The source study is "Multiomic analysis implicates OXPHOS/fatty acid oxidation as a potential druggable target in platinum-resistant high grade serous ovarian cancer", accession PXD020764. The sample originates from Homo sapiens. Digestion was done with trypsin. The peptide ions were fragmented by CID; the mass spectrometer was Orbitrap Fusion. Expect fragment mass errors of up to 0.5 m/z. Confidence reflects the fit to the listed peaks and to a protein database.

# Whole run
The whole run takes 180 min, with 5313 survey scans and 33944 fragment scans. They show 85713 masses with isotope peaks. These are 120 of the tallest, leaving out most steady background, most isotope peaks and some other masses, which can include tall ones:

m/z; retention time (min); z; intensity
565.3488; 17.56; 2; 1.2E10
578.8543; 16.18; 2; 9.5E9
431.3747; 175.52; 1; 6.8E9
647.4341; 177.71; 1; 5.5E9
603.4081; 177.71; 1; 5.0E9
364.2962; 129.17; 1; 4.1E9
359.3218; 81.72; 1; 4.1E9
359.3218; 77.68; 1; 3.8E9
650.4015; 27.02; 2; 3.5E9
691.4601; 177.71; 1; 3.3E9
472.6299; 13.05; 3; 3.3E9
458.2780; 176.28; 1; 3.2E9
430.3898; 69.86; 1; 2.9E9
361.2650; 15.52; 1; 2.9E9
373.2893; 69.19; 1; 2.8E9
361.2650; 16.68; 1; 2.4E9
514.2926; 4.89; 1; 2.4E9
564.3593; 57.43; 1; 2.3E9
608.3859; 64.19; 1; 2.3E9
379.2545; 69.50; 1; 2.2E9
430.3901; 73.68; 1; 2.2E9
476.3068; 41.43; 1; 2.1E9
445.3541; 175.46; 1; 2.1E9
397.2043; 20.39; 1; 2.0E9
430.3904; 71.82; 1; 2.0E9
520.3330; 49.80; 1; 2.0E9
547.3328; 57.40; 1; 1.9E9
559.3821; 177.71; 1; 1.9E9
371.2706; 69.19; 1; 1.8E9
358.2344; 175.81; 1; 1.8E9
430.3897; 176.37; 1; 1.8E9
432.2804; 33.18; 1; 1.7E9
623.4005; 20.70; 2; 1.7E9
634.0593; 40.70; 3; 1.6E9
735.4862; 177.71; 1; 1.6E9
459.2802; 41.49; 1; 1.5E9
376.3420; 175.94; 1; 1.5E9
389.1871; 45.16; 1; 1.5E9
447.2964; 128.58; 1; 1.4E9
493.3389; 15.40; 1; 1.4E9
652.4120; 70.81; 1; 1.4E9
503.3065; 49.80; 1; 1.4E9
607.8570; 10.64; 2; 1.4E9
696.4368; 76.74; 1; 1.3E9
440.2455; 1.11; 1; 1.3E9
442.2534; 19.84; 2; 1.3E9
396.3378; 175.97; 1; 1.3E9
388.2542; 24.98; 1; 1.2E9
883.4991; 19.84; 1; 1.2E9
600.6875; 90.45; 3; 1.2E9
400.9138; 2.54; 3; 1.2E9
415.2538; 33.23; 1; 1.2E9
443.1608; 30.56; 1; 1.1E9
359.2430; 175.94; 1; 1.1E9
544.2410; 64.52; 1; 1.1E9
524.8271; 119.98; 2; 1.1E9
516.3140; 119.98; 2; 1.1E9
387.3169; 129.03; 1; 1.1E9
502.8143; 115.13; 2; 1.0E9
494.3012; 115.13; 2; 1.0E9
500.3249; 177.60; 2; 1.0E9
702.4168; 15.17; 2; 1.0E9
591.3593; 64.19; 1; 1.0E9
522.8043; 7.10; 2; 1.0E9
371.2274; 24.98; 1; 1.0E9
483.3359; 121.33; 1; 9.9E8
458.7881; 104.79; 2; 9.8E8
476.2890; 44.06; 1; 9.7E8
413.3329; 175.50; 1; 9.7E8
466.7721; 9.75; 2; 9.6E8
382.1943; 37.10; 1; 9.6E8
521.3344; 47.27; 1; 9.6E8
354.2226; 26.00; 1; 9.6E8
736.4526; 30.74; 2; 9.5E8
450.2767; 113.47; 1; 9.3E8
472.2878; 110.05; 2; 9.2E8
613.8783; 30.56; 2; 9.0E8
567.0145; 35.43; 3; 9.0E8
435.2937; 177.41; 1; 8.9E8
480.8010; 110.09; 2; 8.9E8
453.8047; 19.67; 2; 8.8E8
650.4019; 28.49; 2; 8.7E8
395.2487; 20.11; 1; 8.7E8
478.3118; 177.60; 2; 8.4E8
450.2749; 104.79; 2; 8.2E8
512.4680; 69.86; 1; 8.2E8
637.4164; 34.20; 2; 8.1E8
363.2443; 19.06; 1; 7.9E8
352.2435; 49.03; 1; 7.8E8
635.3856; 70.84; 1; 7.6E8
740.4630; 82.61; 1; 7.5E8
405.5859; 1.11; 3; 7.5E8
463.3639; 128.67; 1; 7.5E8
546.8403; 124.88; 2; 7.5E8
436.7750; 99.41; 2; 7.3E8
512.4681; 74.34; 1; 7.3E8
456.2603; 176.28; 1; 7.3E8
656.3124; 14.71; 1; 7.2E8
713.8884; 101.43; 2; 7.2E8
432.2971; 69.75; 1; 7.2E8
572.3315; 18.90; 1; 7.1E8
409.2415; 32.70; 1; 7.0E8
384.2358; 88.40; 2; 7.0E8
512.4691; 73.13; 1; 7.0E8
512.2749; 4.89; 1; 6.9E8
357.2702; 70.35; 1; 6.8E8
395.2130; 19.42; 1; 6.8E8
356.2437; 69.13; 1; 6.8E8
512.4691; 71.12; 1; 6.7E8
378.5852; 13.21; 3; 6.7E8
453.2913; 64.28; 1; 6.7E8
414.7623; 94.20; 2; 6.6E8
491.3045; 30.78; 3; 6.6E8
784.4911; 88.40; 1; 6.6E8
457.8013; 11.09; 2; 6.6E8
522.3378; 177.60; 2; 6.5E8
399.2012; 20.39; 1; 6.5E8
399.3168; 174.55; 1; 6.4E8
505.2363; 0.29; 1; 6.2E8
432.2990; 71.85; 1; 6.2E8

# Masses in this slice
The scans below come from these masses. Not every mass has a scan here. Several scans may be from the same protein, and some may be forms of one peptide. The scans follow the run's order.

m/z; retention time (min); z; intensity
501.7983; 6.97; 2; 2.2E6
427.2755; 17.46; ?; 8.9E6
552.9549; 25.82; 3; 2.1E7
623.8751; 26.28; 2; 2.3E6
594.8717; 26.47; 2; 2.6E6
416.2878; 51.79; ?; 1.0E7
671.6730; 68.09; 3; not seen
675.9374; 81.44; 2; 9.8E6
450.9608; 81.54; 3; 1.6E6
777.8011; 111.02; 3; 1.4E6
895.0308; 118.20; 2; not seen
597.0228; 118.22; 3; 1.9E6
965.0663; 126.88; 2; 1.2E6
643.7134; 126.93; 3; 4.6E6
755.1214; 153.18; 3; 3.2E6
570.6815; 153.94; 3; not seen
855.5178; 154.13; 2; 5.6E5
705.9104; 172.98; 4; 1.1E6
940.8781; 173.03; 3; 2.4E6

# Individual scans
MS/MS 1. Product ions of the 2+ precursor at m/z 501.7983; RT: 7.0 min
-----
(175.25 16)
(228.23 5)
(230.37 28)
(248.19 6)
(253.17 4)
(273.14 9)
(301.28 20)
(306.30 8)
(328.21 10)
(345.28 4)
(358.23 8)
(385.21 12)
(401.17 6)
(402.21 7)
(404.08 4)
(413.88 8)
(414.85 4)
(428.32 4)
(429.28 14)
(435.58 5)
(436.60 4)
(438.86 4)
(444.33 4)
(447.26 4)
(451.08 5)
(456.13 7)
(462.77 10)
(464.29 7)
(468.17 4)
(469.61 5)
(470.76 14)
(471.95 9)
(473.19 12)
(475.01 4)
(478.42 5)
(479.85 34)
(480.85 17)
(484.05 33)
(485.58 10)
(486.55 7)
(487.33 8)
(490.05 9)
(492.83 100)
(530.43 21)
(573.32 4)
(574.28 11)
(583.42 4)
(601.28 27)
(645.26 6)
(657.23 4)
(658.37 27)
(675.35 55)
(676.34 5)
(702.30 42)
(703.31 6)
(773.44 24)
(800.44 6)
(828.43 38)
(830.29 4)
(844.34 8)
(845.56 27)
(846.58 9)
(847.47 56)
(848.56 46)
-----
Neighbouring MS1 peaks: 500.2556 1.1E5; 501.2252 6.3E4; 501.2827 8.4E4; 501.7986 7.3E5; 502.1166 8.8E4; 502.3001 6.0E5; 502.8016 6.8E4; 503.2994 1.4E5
What each peak is:
492.83: parent-H2O 2+
702.30: y7
828.43: b7
658.37: b6
601.28: b5
530.43: b4
301.28: b1
175.25: y1
429.28: b3
473.19: y4
385.21: y3-NH3
574.28: y5
328.21: y2-NH3
273.14: a1
358.23: b2
402.21: y3
401.17: a3
800.44: a7
703.31: y7 iso1
645.26: y6
573.32: a5
583.42: b5-H2O
345.28: y2
Best hit: [TMT6plex]-AGATAGK[Acetyl]R (99%)

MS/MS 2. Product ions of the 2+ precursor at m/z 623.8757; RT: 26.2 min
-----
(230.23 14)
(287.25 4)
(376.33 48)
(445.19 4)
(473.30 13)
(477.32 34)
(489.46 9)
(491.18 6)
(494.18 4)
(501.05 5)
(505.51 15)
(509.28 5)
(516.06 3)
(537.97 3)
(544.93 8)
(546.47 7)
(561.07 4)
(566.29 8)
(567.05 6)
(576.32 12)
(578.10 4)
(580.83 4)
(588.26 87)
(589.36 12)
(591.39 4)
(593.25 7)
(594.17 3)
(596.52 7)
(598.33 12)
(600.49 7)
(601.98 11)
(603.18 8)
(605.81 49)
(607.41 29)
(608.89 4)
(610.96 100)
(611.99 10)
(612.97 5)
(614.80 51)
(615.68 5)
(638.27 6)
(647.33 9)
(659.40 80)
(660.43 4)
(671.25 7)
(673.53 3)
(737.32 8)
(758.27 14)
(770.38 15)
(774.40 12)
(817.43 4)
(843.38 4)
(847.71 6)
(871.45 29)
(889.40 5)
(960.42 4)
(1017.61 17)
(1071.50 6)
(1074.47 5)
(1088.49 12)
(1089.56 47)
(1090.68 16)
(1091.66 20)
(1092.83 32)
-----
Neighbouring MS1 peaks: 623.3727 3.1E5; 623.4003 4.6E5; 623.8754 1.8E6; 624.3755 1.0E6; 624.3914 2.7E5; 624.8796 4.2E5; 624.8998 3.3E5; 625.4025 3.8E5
What each peak is:
588.26: b4
659.40: y3
614.80: parent-H2O 2+
376.33: y1
871.45: b6
758.27: b5
473.30: b3
589.36: b4 iso1
774.40: y4
489.46: y2
960.42: y6
445.19: a3
660.43: y3 iso1
287.25: b1
Best hit: [TMT6plex]-GGEDK[Acetyl]LK[TMT6plex] (95%)

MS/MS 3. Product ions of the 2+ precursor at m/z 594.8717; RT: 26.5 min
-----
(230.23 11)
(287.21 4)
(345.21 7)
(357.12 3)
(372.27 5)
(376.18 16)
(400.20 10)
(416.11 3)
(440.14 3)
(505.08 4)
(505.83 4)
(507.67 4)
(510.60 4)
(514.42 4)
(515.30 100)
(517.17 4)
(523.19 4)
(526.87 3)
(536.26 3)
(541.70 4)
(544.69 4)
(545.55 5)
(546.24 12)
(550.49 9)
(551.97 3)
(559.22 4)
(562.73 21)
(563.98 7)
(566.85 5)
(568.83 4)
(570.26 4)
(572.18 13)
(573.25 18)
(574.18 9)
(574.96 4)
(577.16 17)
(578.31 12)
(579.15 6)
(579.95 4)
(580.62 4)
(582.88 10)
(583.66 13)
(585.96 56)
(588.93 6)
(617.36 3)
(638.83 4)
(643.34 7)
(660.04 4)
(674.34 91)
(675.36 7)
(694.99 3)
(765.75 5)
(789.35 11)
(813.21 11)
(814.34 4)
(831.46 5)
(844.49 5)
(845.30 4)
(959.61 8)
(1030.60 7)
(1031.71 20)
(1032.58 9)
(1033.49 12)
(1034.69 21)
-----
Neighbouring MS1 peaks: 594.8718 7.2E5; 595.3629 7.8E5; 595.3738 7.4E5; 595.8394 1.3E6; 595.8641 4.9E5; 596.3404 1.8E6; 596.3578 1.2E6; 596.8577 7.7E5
What each peak is:
515.30: b3
674.34: y4
585.96: parent-H2O 2+
376.18: y1
572.18: b4
546.24: y2
789.35: y5
400.20: b2
675.36: y4 iso1
643.34: b5
372.27: a2
287.21: b1
617.36: y3
Best hit: [TMT6plex]-GLDGAK[Acetyl]K[TMT6plex] (99%)

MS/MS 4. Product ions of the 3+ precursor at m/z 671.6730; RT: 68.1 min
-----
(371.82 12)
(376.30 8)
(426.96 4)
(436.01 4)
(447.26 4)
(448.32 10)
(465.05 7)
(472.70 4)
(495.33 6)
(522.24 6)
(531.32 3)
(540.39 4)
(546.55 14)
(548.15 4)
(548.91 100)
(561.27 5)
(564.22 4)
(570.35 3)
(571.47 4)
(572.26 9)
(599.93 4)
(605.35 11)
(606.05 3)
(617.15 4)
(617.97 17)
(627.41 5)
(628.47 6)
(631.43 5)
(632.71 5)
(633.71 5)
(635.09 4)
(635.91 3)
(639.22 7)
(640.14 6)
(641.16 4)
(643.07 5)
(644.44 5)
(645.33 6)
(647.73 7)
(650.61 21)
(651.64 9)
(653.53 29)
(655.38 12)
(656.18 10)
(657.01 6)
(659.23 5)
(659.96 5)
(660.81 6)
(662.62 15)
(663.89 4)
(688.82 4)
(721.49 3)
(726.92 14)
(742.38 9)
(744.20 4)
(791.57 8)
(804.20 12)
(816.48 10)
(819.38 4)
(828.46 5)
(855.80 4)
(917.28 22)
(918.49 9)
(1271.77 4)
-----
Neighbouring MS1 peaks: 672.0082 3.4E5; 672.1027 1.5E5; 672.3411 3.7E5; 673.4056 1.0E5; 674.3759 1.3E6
What each peak is:
548.91: y7 2+
917.28: b7
662.62: y9 2+
546.55: y2
726.92: y10 2+
371.82: y4 2+
804.20: b6
605.35: y8 2+
572.26: b9 2+
742.38: y4
791.57: y11 2+
376.30: y1
645.33: y3
561.27: b4
819.38: b13 2+
Best hit: [Acetyl]-MEEEQDLPEQPVK[Acetyl]K[TMT6plex] (99%)

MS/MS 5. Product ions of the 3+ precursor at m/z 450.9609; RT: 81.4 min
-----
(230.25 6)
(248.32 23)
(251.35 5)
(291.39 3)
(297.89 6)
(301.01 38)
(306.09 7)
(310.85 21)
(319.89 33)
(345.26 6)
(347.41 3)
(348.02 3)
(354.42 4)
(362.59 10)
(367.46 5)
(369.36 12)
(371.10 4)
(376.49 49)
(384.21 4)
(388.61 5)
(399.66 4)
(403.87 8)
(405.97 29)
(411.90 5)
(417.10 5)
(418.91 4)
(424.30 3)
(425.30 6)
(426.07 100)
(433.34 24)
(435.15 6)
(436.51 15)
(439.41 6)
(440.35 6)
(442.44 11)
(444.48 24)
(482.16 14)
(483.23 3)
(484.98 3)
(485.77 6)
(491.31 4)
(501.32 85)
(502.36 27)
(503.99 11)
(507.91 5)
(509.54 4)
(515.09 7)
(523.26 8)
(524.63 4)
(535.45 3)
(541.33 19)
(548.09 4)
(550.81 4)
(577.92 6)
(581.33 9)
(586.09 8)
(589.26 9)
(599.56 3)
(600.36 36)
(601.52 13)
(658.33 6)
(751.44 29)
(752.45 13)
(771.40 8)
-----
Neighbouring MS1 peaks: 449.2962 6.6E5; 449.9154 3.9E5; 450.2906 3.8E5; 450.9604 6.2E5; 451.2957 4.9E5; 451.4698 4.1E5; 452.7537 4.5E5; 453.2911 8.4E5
What each peak is:
426.07: b6 2+
501.32: y4
376.49: b5 2+
301.01: y5 2+
600.36: y5
319.89: b4 2+
751.44: b5
405.97: y7 2+
502.36: y4 iso1
541.33: b3
752.45: b5 iso1
601.52: y5 iso1
503.99: b8 2+
589.26: b9 2+
523.26: b3-H2O
345.26: y2
Best hit: [TMT6plex]-IPTPIVGVK[Acetyl]R (99%)

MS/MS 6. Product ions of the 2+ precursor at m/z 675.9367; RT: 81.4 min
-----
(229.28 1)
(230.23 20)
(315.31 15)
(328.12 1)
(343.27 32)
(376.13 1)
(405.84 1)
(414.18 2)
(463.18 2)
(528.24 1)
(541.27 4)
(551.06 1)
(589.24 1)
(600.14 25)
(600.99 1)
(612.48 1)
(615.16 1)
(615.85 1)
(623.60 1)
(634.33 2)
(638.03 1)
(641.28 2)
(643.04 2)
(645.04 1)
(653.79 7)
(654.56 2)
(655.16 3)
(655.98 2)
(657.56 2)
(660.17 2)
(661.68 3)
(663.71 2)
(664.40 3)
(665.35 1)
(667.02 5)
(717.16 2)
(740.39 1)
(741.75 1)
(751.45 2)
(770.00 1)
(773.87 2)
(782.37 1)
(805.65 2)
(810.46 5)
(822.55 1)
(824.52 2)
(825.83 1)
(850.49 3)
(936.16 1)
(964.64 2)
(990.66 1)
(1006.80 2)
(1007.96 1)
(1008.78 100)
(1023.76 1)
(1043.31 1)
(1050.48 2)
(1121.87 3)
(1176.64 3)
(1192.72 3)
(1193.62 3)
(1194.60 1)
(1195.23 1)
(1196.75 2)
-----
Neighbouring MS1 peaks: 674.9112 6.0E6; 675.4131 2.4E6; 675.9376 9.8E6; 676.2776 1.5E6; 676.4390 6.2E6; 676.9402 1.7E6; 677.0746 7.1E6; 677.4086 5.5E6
What each peak is:
1008.78: y9
343.27: b1
600.14: y5
315.31: a1
810.46: y7
667.02: parent-H2O 2+
541.27: b3
850.49: b6
1176.64: b9
1006.80: b8
1007.96: b8 iso1
600.99: y5 iso1
Best hit: [TMT6plex]-IPTPIVGVK[Acetyl]R (98%)

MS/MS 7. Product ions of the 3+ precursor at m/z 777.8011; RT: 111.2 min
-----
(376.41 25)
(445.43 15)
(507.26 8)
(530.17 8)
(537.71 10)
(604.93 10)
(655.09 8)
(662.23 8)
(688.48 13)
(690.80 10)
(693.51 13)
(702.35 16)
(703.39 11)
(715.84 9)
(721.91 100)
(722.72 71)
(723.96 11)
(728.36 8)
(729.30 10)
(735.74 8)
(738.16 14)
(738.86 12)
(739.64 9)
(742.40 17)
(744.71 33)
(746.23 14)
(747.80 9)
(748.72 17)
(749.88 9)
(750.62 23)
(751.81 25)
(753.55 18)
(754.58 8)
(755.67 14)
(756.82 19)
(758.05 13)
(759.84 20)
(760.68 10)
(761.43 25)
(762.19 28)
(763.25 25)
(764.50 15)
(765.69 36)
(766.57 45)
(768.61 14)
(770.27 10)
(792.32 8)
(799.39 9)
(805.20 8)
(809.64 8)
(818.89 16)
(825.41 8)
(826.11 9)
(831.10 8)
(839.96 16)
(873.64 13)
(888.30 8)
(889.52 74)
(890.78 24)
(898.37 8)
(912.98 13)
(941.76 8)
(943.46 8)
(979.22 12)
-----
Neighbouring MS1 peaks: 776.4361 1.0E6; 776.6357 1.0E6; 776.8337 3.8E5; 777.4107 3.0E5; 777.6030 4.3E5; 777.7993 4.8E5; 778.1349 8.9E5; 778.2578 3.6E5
What each peak is:
721.91: b11 2+
889.52: y6
376.41: y1
750.62: b5
693.51: y4
537.71: b8 2+
507.26: y2
Best hit: [TMT6plex]-VPQPVPLIAQK[Acetyl]PVGEMK[TMT6plex] (90%)

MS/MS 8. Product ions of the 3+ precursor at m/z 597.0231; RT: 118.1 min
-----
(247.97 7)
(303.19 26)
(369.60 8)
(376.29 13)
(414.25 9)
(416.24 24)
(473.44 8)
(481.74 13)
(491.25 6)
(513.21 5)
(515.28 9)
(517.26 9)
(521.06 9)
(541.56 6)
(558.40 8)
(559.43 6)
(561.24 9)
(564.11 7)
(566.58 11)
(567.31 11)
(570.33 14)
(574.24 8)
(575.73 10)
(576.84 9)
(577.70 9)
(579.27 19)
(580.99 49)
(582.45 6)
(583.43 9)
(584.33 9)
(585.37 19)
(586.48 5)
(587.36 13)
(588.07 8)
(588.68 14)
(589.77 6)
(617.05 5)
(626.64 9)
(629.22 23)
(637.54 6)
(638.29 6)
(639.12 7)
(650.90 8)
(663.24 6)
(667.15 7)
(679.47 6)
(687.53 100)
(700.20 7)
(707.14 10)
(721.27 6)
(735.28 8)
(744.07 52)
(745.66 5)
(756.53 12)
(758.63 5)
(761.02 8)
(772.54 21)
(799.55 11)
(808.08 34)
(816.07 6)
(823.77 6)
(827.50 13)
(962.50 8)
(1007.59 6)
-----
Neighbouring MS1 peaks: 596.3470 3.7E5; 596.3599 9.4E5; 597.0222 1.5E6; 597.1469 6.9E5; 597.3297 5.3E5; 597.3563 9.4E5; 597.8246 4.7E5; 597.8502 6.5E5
What each peak is:
687.53: b10 2+
744.07: b11 2+
580.99: b8 2+
808.08: b13 2+
303.19: y3
416.24: y4
772.54: b12 2+
570.33: b3
481.74: y8 2+
827.50: b6
756.53: b5
567.31: y10 2+
517.26: y9 2+
515.28: y5
962.50: y8
Best hit: [TMT6plex]-NLLSVAYK[Acetyl]NVIGAR (99%)

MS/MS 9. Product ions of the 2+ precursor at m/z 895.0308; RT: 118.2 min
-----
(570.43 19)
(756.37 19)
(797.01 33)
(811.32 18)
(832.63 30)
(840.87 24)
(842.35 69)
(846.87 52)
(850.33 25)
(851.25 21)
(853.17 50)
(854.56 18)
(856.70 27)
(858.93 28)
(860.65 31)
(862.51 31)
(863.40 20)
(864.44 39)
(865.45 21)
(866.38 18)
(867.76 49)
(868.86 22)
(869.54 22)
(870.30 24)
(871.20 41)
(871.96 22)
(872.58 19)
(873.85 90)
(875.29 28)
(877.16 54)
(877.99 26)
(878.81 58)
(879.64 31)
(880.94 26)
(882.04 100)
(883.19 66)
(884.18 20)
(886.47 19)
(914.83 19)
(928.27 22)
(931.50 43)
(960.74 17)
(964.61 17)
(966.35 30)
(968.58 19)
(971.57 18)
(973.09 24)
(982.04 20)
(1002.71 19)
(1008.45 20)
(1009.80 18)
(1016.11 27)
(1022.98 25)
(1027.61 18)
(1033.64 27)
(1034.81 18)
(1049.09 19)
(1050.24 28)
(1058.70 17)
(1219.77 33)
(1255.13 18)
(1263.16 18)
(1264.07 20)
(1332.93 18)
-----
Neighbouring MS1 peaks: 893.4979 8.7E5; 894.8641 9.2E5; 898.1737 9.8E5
What each peak is:
1219.77: y11
1033.64: y9
570.43: b3
756.37: b5
1034.81: y9 iso1
1332.93: y12
Best hit: [TMT6plex]-NLLSVAYK[Acetyl]NVIGAR (50%) / [TMT6plex]-LNIPWNHIRLQR (5%)

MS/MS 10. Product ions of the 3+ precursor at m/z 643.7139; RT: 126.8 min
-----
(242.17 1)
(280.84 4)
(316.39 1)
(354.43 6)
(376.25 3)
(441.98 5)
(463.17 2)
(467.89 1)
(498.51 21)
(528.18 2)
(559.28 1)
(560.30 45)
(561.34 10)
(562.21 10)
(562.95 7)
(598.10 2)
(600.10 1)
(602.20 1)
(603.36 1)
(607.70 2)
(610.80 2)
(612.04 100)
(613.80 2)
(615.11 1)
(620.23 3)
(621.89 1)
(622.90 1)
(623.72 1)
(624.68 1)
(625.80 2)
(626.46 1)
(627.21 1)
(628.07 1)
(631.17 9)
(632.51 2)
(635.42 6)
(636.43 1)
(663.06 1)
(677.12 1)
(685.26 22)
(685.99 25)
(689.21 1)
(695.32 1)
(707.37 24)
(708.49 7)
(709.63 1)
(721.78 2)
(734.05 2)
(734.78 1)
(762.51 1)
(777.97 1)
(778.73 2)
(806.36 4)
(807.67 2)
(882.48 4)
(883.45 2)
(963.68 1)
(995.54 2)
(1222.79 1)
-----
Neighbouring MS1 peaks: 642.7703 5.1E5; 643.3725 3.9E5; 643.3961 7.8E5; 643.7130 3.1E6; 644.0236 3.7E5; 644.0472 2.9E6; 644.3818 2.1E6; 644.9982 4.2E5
What each peak is:
612.04: b9 2+
560.30: y3
707.37: y4
685.26: b10 2+
498.51: b7 2+
561.34: y3 iso1
708.49: y4 iso1
354.43: y4 2+
441.98: b6 2+
882.48: b6
280.84: y3 2+
376.25: y1
995.54: b7
463.17: y2
883.45: b6 iso1
Best hit: [TMT6plex]-AIYAYALQVFPSK[TMT6plex] (99%)

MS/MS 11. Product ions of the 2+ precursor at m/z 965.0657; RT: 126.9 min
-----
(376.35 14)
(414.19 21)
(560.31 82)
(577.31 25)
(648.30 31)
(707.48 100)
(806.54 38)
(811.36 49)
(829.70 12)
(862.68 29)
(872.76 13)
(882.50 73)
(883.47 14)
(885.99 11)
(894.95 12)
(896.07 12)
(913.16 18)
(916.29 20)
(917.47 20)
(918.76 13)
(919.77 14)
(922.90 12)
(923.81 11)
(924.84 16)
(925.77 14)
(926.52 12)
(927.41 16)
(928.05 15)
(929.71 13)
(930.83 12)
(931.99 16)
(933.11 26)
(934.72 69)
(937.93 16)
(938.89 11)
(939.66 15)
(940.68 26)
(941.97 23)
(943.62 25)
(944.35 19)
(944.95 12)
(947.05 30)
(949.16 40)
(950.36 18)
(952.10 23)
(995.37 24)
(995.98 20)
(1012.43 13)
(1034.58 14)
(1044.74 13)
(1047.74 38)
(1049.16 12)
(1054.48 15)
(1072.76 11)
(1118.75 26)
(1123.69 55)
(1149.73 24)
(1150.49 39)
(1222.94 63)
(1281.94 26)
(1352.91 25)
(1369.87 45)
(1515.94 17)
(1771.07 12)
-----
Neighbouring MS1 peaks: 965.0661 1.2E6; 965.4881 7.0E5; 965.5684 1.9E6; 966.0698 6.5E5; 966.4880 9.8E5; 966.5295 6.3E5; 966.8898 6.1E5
The same neutral mass as scan 10, in a different charge state and at about the same time. Shared peaks include that scan's b6, y1, y3 and y4.
What each peak is:
707.48: y4
560.31: y3
882.50: b6
934.72: y6
1222.94: b9
1123.69: b8
811.36: b5
1369.87: b10
1047.74: y7
806.54: y5
648.30: b4
1118.75: y8
1281.94: y9
577.31: b3
1352.91: y10
414.19: b2
1515.94: y11
376.35: y1
883.47: b6 iso1
Best hit: [TMT6plex]-AIYAYALQVFPSK[TMT6plex] (99%)

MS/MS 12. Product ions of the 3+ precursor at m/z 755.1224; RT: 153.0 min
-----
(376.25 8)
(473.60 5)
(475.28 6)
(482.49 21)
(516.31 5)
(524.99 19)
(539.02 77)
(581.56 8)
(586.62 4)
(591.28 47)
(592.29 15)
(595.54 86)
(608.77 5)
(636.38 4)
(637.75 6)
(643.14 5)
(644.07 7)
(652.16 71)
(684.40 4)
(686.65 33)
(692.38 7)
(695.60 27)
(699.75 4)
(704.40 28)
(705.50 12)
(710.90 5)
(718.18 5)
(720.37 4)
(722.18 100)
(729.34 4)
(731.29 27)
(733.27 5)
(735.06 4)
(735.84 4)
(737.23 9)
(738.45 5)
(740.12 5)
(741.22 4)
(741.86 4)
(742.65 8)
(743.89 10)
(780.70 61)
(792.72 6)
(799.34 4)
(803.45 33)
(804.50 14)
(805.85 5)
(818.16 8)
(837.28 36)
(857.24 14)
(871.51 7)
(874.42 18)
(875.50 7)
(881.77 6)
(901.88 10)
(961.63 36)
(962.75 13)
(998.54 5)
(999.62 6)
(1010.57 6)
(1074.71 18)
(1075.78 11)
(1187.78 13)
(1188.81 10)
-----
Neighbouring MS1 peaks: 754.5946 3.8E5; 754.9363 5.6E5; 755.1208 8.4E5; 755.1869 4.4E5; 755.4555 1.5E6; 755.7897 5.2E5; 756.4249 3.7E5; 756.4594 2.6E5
What each peak is:
722.18: b12-H2O 2+
595.54: b9 2+
539.02: b8 2+
652.16: b10 2+
780.70: b13 2+
591.28: y5
837.28: b14 2+
961.63: y9
686.65: b11-H2O 2+
803.45: y7
704.40: y6
695.60: b11 2+
731.29: b12 2+
482.49: b7 2+
1074.71: y10
874.42: y8
592.29: y5 iso1
804.50: y7 iso1
962.75: y9 iso1
1187.78: y11
705.50: y6 iso1
1075.78: y10 iso1
1188.81: y11 iso1
376.25: y3-NH3
875.50: y8 iso1
636.38: b4
Best hit: [TMT6plex]-VLGHVNNILISAVLPTAFR (99%)

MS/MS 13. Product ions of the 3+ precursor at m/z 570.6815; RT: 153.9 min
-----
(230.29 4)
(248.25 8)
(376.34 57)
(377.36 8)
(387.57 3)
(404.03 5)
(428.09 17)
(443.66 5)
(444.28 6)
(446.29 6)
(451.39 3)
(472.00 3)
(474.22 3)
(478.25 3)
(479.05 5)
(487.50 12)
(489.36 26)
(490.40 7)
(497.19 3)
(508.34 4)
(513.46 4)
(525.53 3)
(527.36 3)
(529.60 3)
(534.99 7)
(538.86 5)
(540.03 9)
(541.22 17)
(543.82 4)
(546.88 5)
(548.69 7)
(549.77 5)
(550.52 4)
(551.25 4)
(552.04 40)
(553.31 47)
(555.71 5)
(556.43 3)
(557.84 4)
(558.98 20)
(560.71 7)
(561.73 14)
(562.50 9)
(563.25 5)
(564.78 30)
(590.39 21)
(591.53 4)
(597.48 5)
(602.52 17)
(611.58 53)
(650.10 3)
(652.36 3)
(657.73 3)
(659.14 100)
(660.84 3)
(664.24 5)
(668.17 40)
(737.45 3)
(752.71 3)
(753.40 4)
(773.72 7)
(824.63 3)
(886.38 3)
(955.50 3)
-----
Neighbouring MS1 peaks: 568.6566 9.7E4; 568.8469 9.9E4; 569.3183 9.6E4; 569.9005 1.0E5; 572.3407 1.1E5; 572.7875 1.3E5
What each peak is:
659.14: b10-H2O 2+
376.34: y1
611.58: b9 2+
668.17: b10 2+
552.04: b8-H2O 2+
564.78: parent-H2O 3+
489.36: y2
590.39: y3 or y8 2+
602.52: b9-H2O 2+
487.50: b7 2+
377.36: y1 iso1
490.40: y2 iso1
824.63: y5
737.45: y4
Best hit: [TMT6plex]-MGIEILSFTIK[TMT6plex] (99%)

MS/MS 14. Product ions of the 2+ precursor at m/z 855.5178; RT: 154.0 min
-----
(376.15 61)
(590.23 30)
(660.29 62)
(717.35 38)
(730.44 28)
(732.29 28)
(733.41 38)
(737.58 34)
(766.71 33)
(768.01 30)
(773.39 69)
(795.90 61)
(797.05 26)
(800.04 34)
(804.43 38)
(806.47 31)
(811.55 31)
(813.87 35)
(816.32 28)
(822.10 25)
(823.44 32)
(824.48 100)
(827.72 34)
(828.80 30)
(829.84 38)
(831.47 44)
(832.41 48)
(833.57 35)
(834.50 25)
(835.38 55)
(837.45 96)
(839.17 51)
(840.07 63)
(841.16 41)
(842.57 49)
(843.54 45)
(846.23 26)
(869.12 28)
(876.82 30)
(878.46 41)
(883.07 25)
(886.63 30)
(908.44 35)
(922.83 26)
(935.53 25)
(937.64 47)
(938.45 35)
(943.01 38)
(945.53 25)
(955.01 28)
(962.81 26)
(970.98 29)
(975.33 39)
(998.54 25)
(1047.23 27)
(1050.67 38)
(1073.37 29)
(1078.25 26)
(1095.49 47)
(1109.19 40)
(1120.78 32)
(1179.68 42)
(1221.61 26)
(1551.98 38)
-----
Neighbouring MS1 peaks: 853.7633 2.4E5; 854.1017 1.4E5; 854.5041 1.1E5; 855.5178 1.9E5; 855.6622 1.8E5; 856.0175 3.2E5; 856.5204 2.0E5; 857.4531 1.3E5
Same neutral mass as scan 13, at another charge and at about the same time. Recurring here: that scan's y1, y4 and y5.
What each peak is:
824.48: y5
773.39: b5
660.29: b4
376.15: y1
937.64: y6
1179.68: y8
1050.67: y7
938.45: y6 iso1
737.58: y4
886.63: b6
590.23: y3 or y8 2+
846.23: parent-H2O 2+
1221.61: b9
945.53: a7
Best hit: [TMT6plex]-MGIEILSFTIK[TMT6plex] (99%)

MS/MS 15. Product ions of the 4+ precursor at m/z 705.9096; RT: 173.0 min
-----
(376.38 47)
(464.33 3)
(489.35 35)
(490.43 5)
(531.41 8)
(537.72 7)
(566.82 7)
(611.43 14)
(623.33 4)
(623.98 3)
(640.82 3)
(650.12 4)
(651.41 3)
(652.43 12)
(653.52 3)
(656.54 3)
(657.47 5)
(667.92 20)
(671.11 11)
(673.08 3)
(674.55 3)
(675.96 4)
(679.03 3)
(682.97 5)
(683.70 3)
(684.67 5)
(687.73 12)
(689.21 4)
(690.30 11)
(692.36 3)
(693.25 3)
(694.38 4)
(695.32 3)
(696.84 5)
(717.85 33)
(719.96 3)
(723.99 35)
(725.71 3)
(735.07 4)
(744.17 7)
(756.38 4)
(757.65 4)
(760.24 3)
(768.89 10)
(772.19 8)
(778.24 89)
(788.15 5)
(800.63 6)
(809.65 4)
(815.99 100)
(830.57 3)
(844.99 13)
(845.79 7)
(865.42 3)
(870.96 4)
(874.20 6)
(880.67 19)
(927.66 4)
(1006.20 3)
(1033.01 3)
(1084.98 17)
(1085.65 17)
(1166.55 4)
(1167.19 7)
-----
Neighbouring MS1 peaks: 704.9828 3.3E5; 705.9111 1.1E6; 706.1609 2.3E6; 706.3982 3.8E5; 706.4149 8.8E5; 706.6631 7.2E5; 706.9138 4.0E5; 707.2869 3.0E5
What each peak is:
376.38: y1
489.35: y2
667.92: b12 2+
880.67: b16 2+
1084.98: b20 2+
611.43: b11 2+
844.99: b15 2+
687.73: y10 2+
652.43: y3
744.17: y11 2+
800.63: y12 2+
874.20: y13 2+
657.47: b5
490.43: y2 iso1
927.66: b9
756.38: b6
1006.20: b18 2+
653.52: y3 iso1
Best hit: [TMT6plex]-LAATAVGGGFFLLQLANHTGYIK[TMT6plex] (99%)

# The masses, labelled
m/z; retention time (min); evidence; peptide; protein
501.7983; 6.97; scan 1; [TMT6plex]-AGATAGK[Acetyl]R; H1-3
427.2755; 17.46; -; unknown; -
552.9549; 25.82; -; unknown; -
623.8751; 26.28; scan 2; [TMT6plex]-GGEDK[Acetyl]LK[TMT6plex]; YWHAE
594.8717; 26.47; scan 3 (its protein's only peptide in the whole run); [TMT6plex]-GLDGAK[Acetyl]K[TMT6plex]; DCD, a contaminant (rests on one peptide)
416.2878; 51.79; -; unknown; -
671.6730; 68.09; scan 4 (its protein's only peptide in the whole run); [Acetyl]-MEEEQDLPEQPVK[Acetyl]K[TMT6plex]; EYA3 (rests on one peptide)
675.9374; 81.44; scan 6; [TMT6plex]-IPTPIVGVK[Acetyl]R; PAPOLA
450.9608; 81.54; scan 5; [TMT6plex]-IPTPIVGVK[Acetyl]R; PAPOLA
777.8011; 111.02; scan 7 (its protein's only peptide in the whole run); [TMT6plex]-VPQPVPLIAQK[Acetyl]PVGEMK[TMT6plex]; SETX (rests on one peptide)
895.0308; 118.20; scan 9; [TMT6plex]-NLLSVAYK[Acetyl]NVIGAR (only a guess); YWHAE, if the peptide is right
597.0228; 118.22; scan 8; [TMT6plex]-NLLSVAYK[Acetyl]NVIGAR; YWHAE
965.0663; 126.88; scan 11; [TMT6plex]-AIYAYALQVFPSK[TMT6plex]; PRPF6
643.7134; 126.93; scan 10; [TMT6plex]-AIYAYALQVFPSK[TMT6plex]; PRPF6
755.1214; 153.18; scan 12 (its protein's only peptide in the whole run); [TMT6plex]-VLGHVNNILISAVLPTAFR; GDAP1 (rests on one peptide)
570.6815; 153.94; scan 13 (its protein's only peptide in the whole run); [TMT6plex]-MGIEILSFTIK[TMT6plex]; FLOT2 (rests on one peptide)
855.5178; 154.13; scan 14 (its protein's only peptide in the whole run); [TMT6plex]-MGIEILSFTIK[TMT6plex]; FLOT2 (rests on one peptide)
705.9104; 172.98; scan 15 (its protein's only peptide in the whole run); [TMT6plex]-LAATAVGGGFFLLQLANHTGYIK[TMT6plex]; FUNDC2 (rests on one peptide)
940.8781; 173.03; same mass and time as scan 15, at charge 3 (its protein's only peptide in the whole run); [TMT6plex]-LAATAVGGGFFLLQLANHTGYIK[TMT6plex]; FUNDC2 (rests on one peptide)

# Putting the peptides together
- Scans 2 and 8: 2 peptides of 14-3-3 protein epsilon (YWHAE, P62258). These scans cover residues 43-56 and 74-80 of its 255 residues. Scan 9 may belong here too.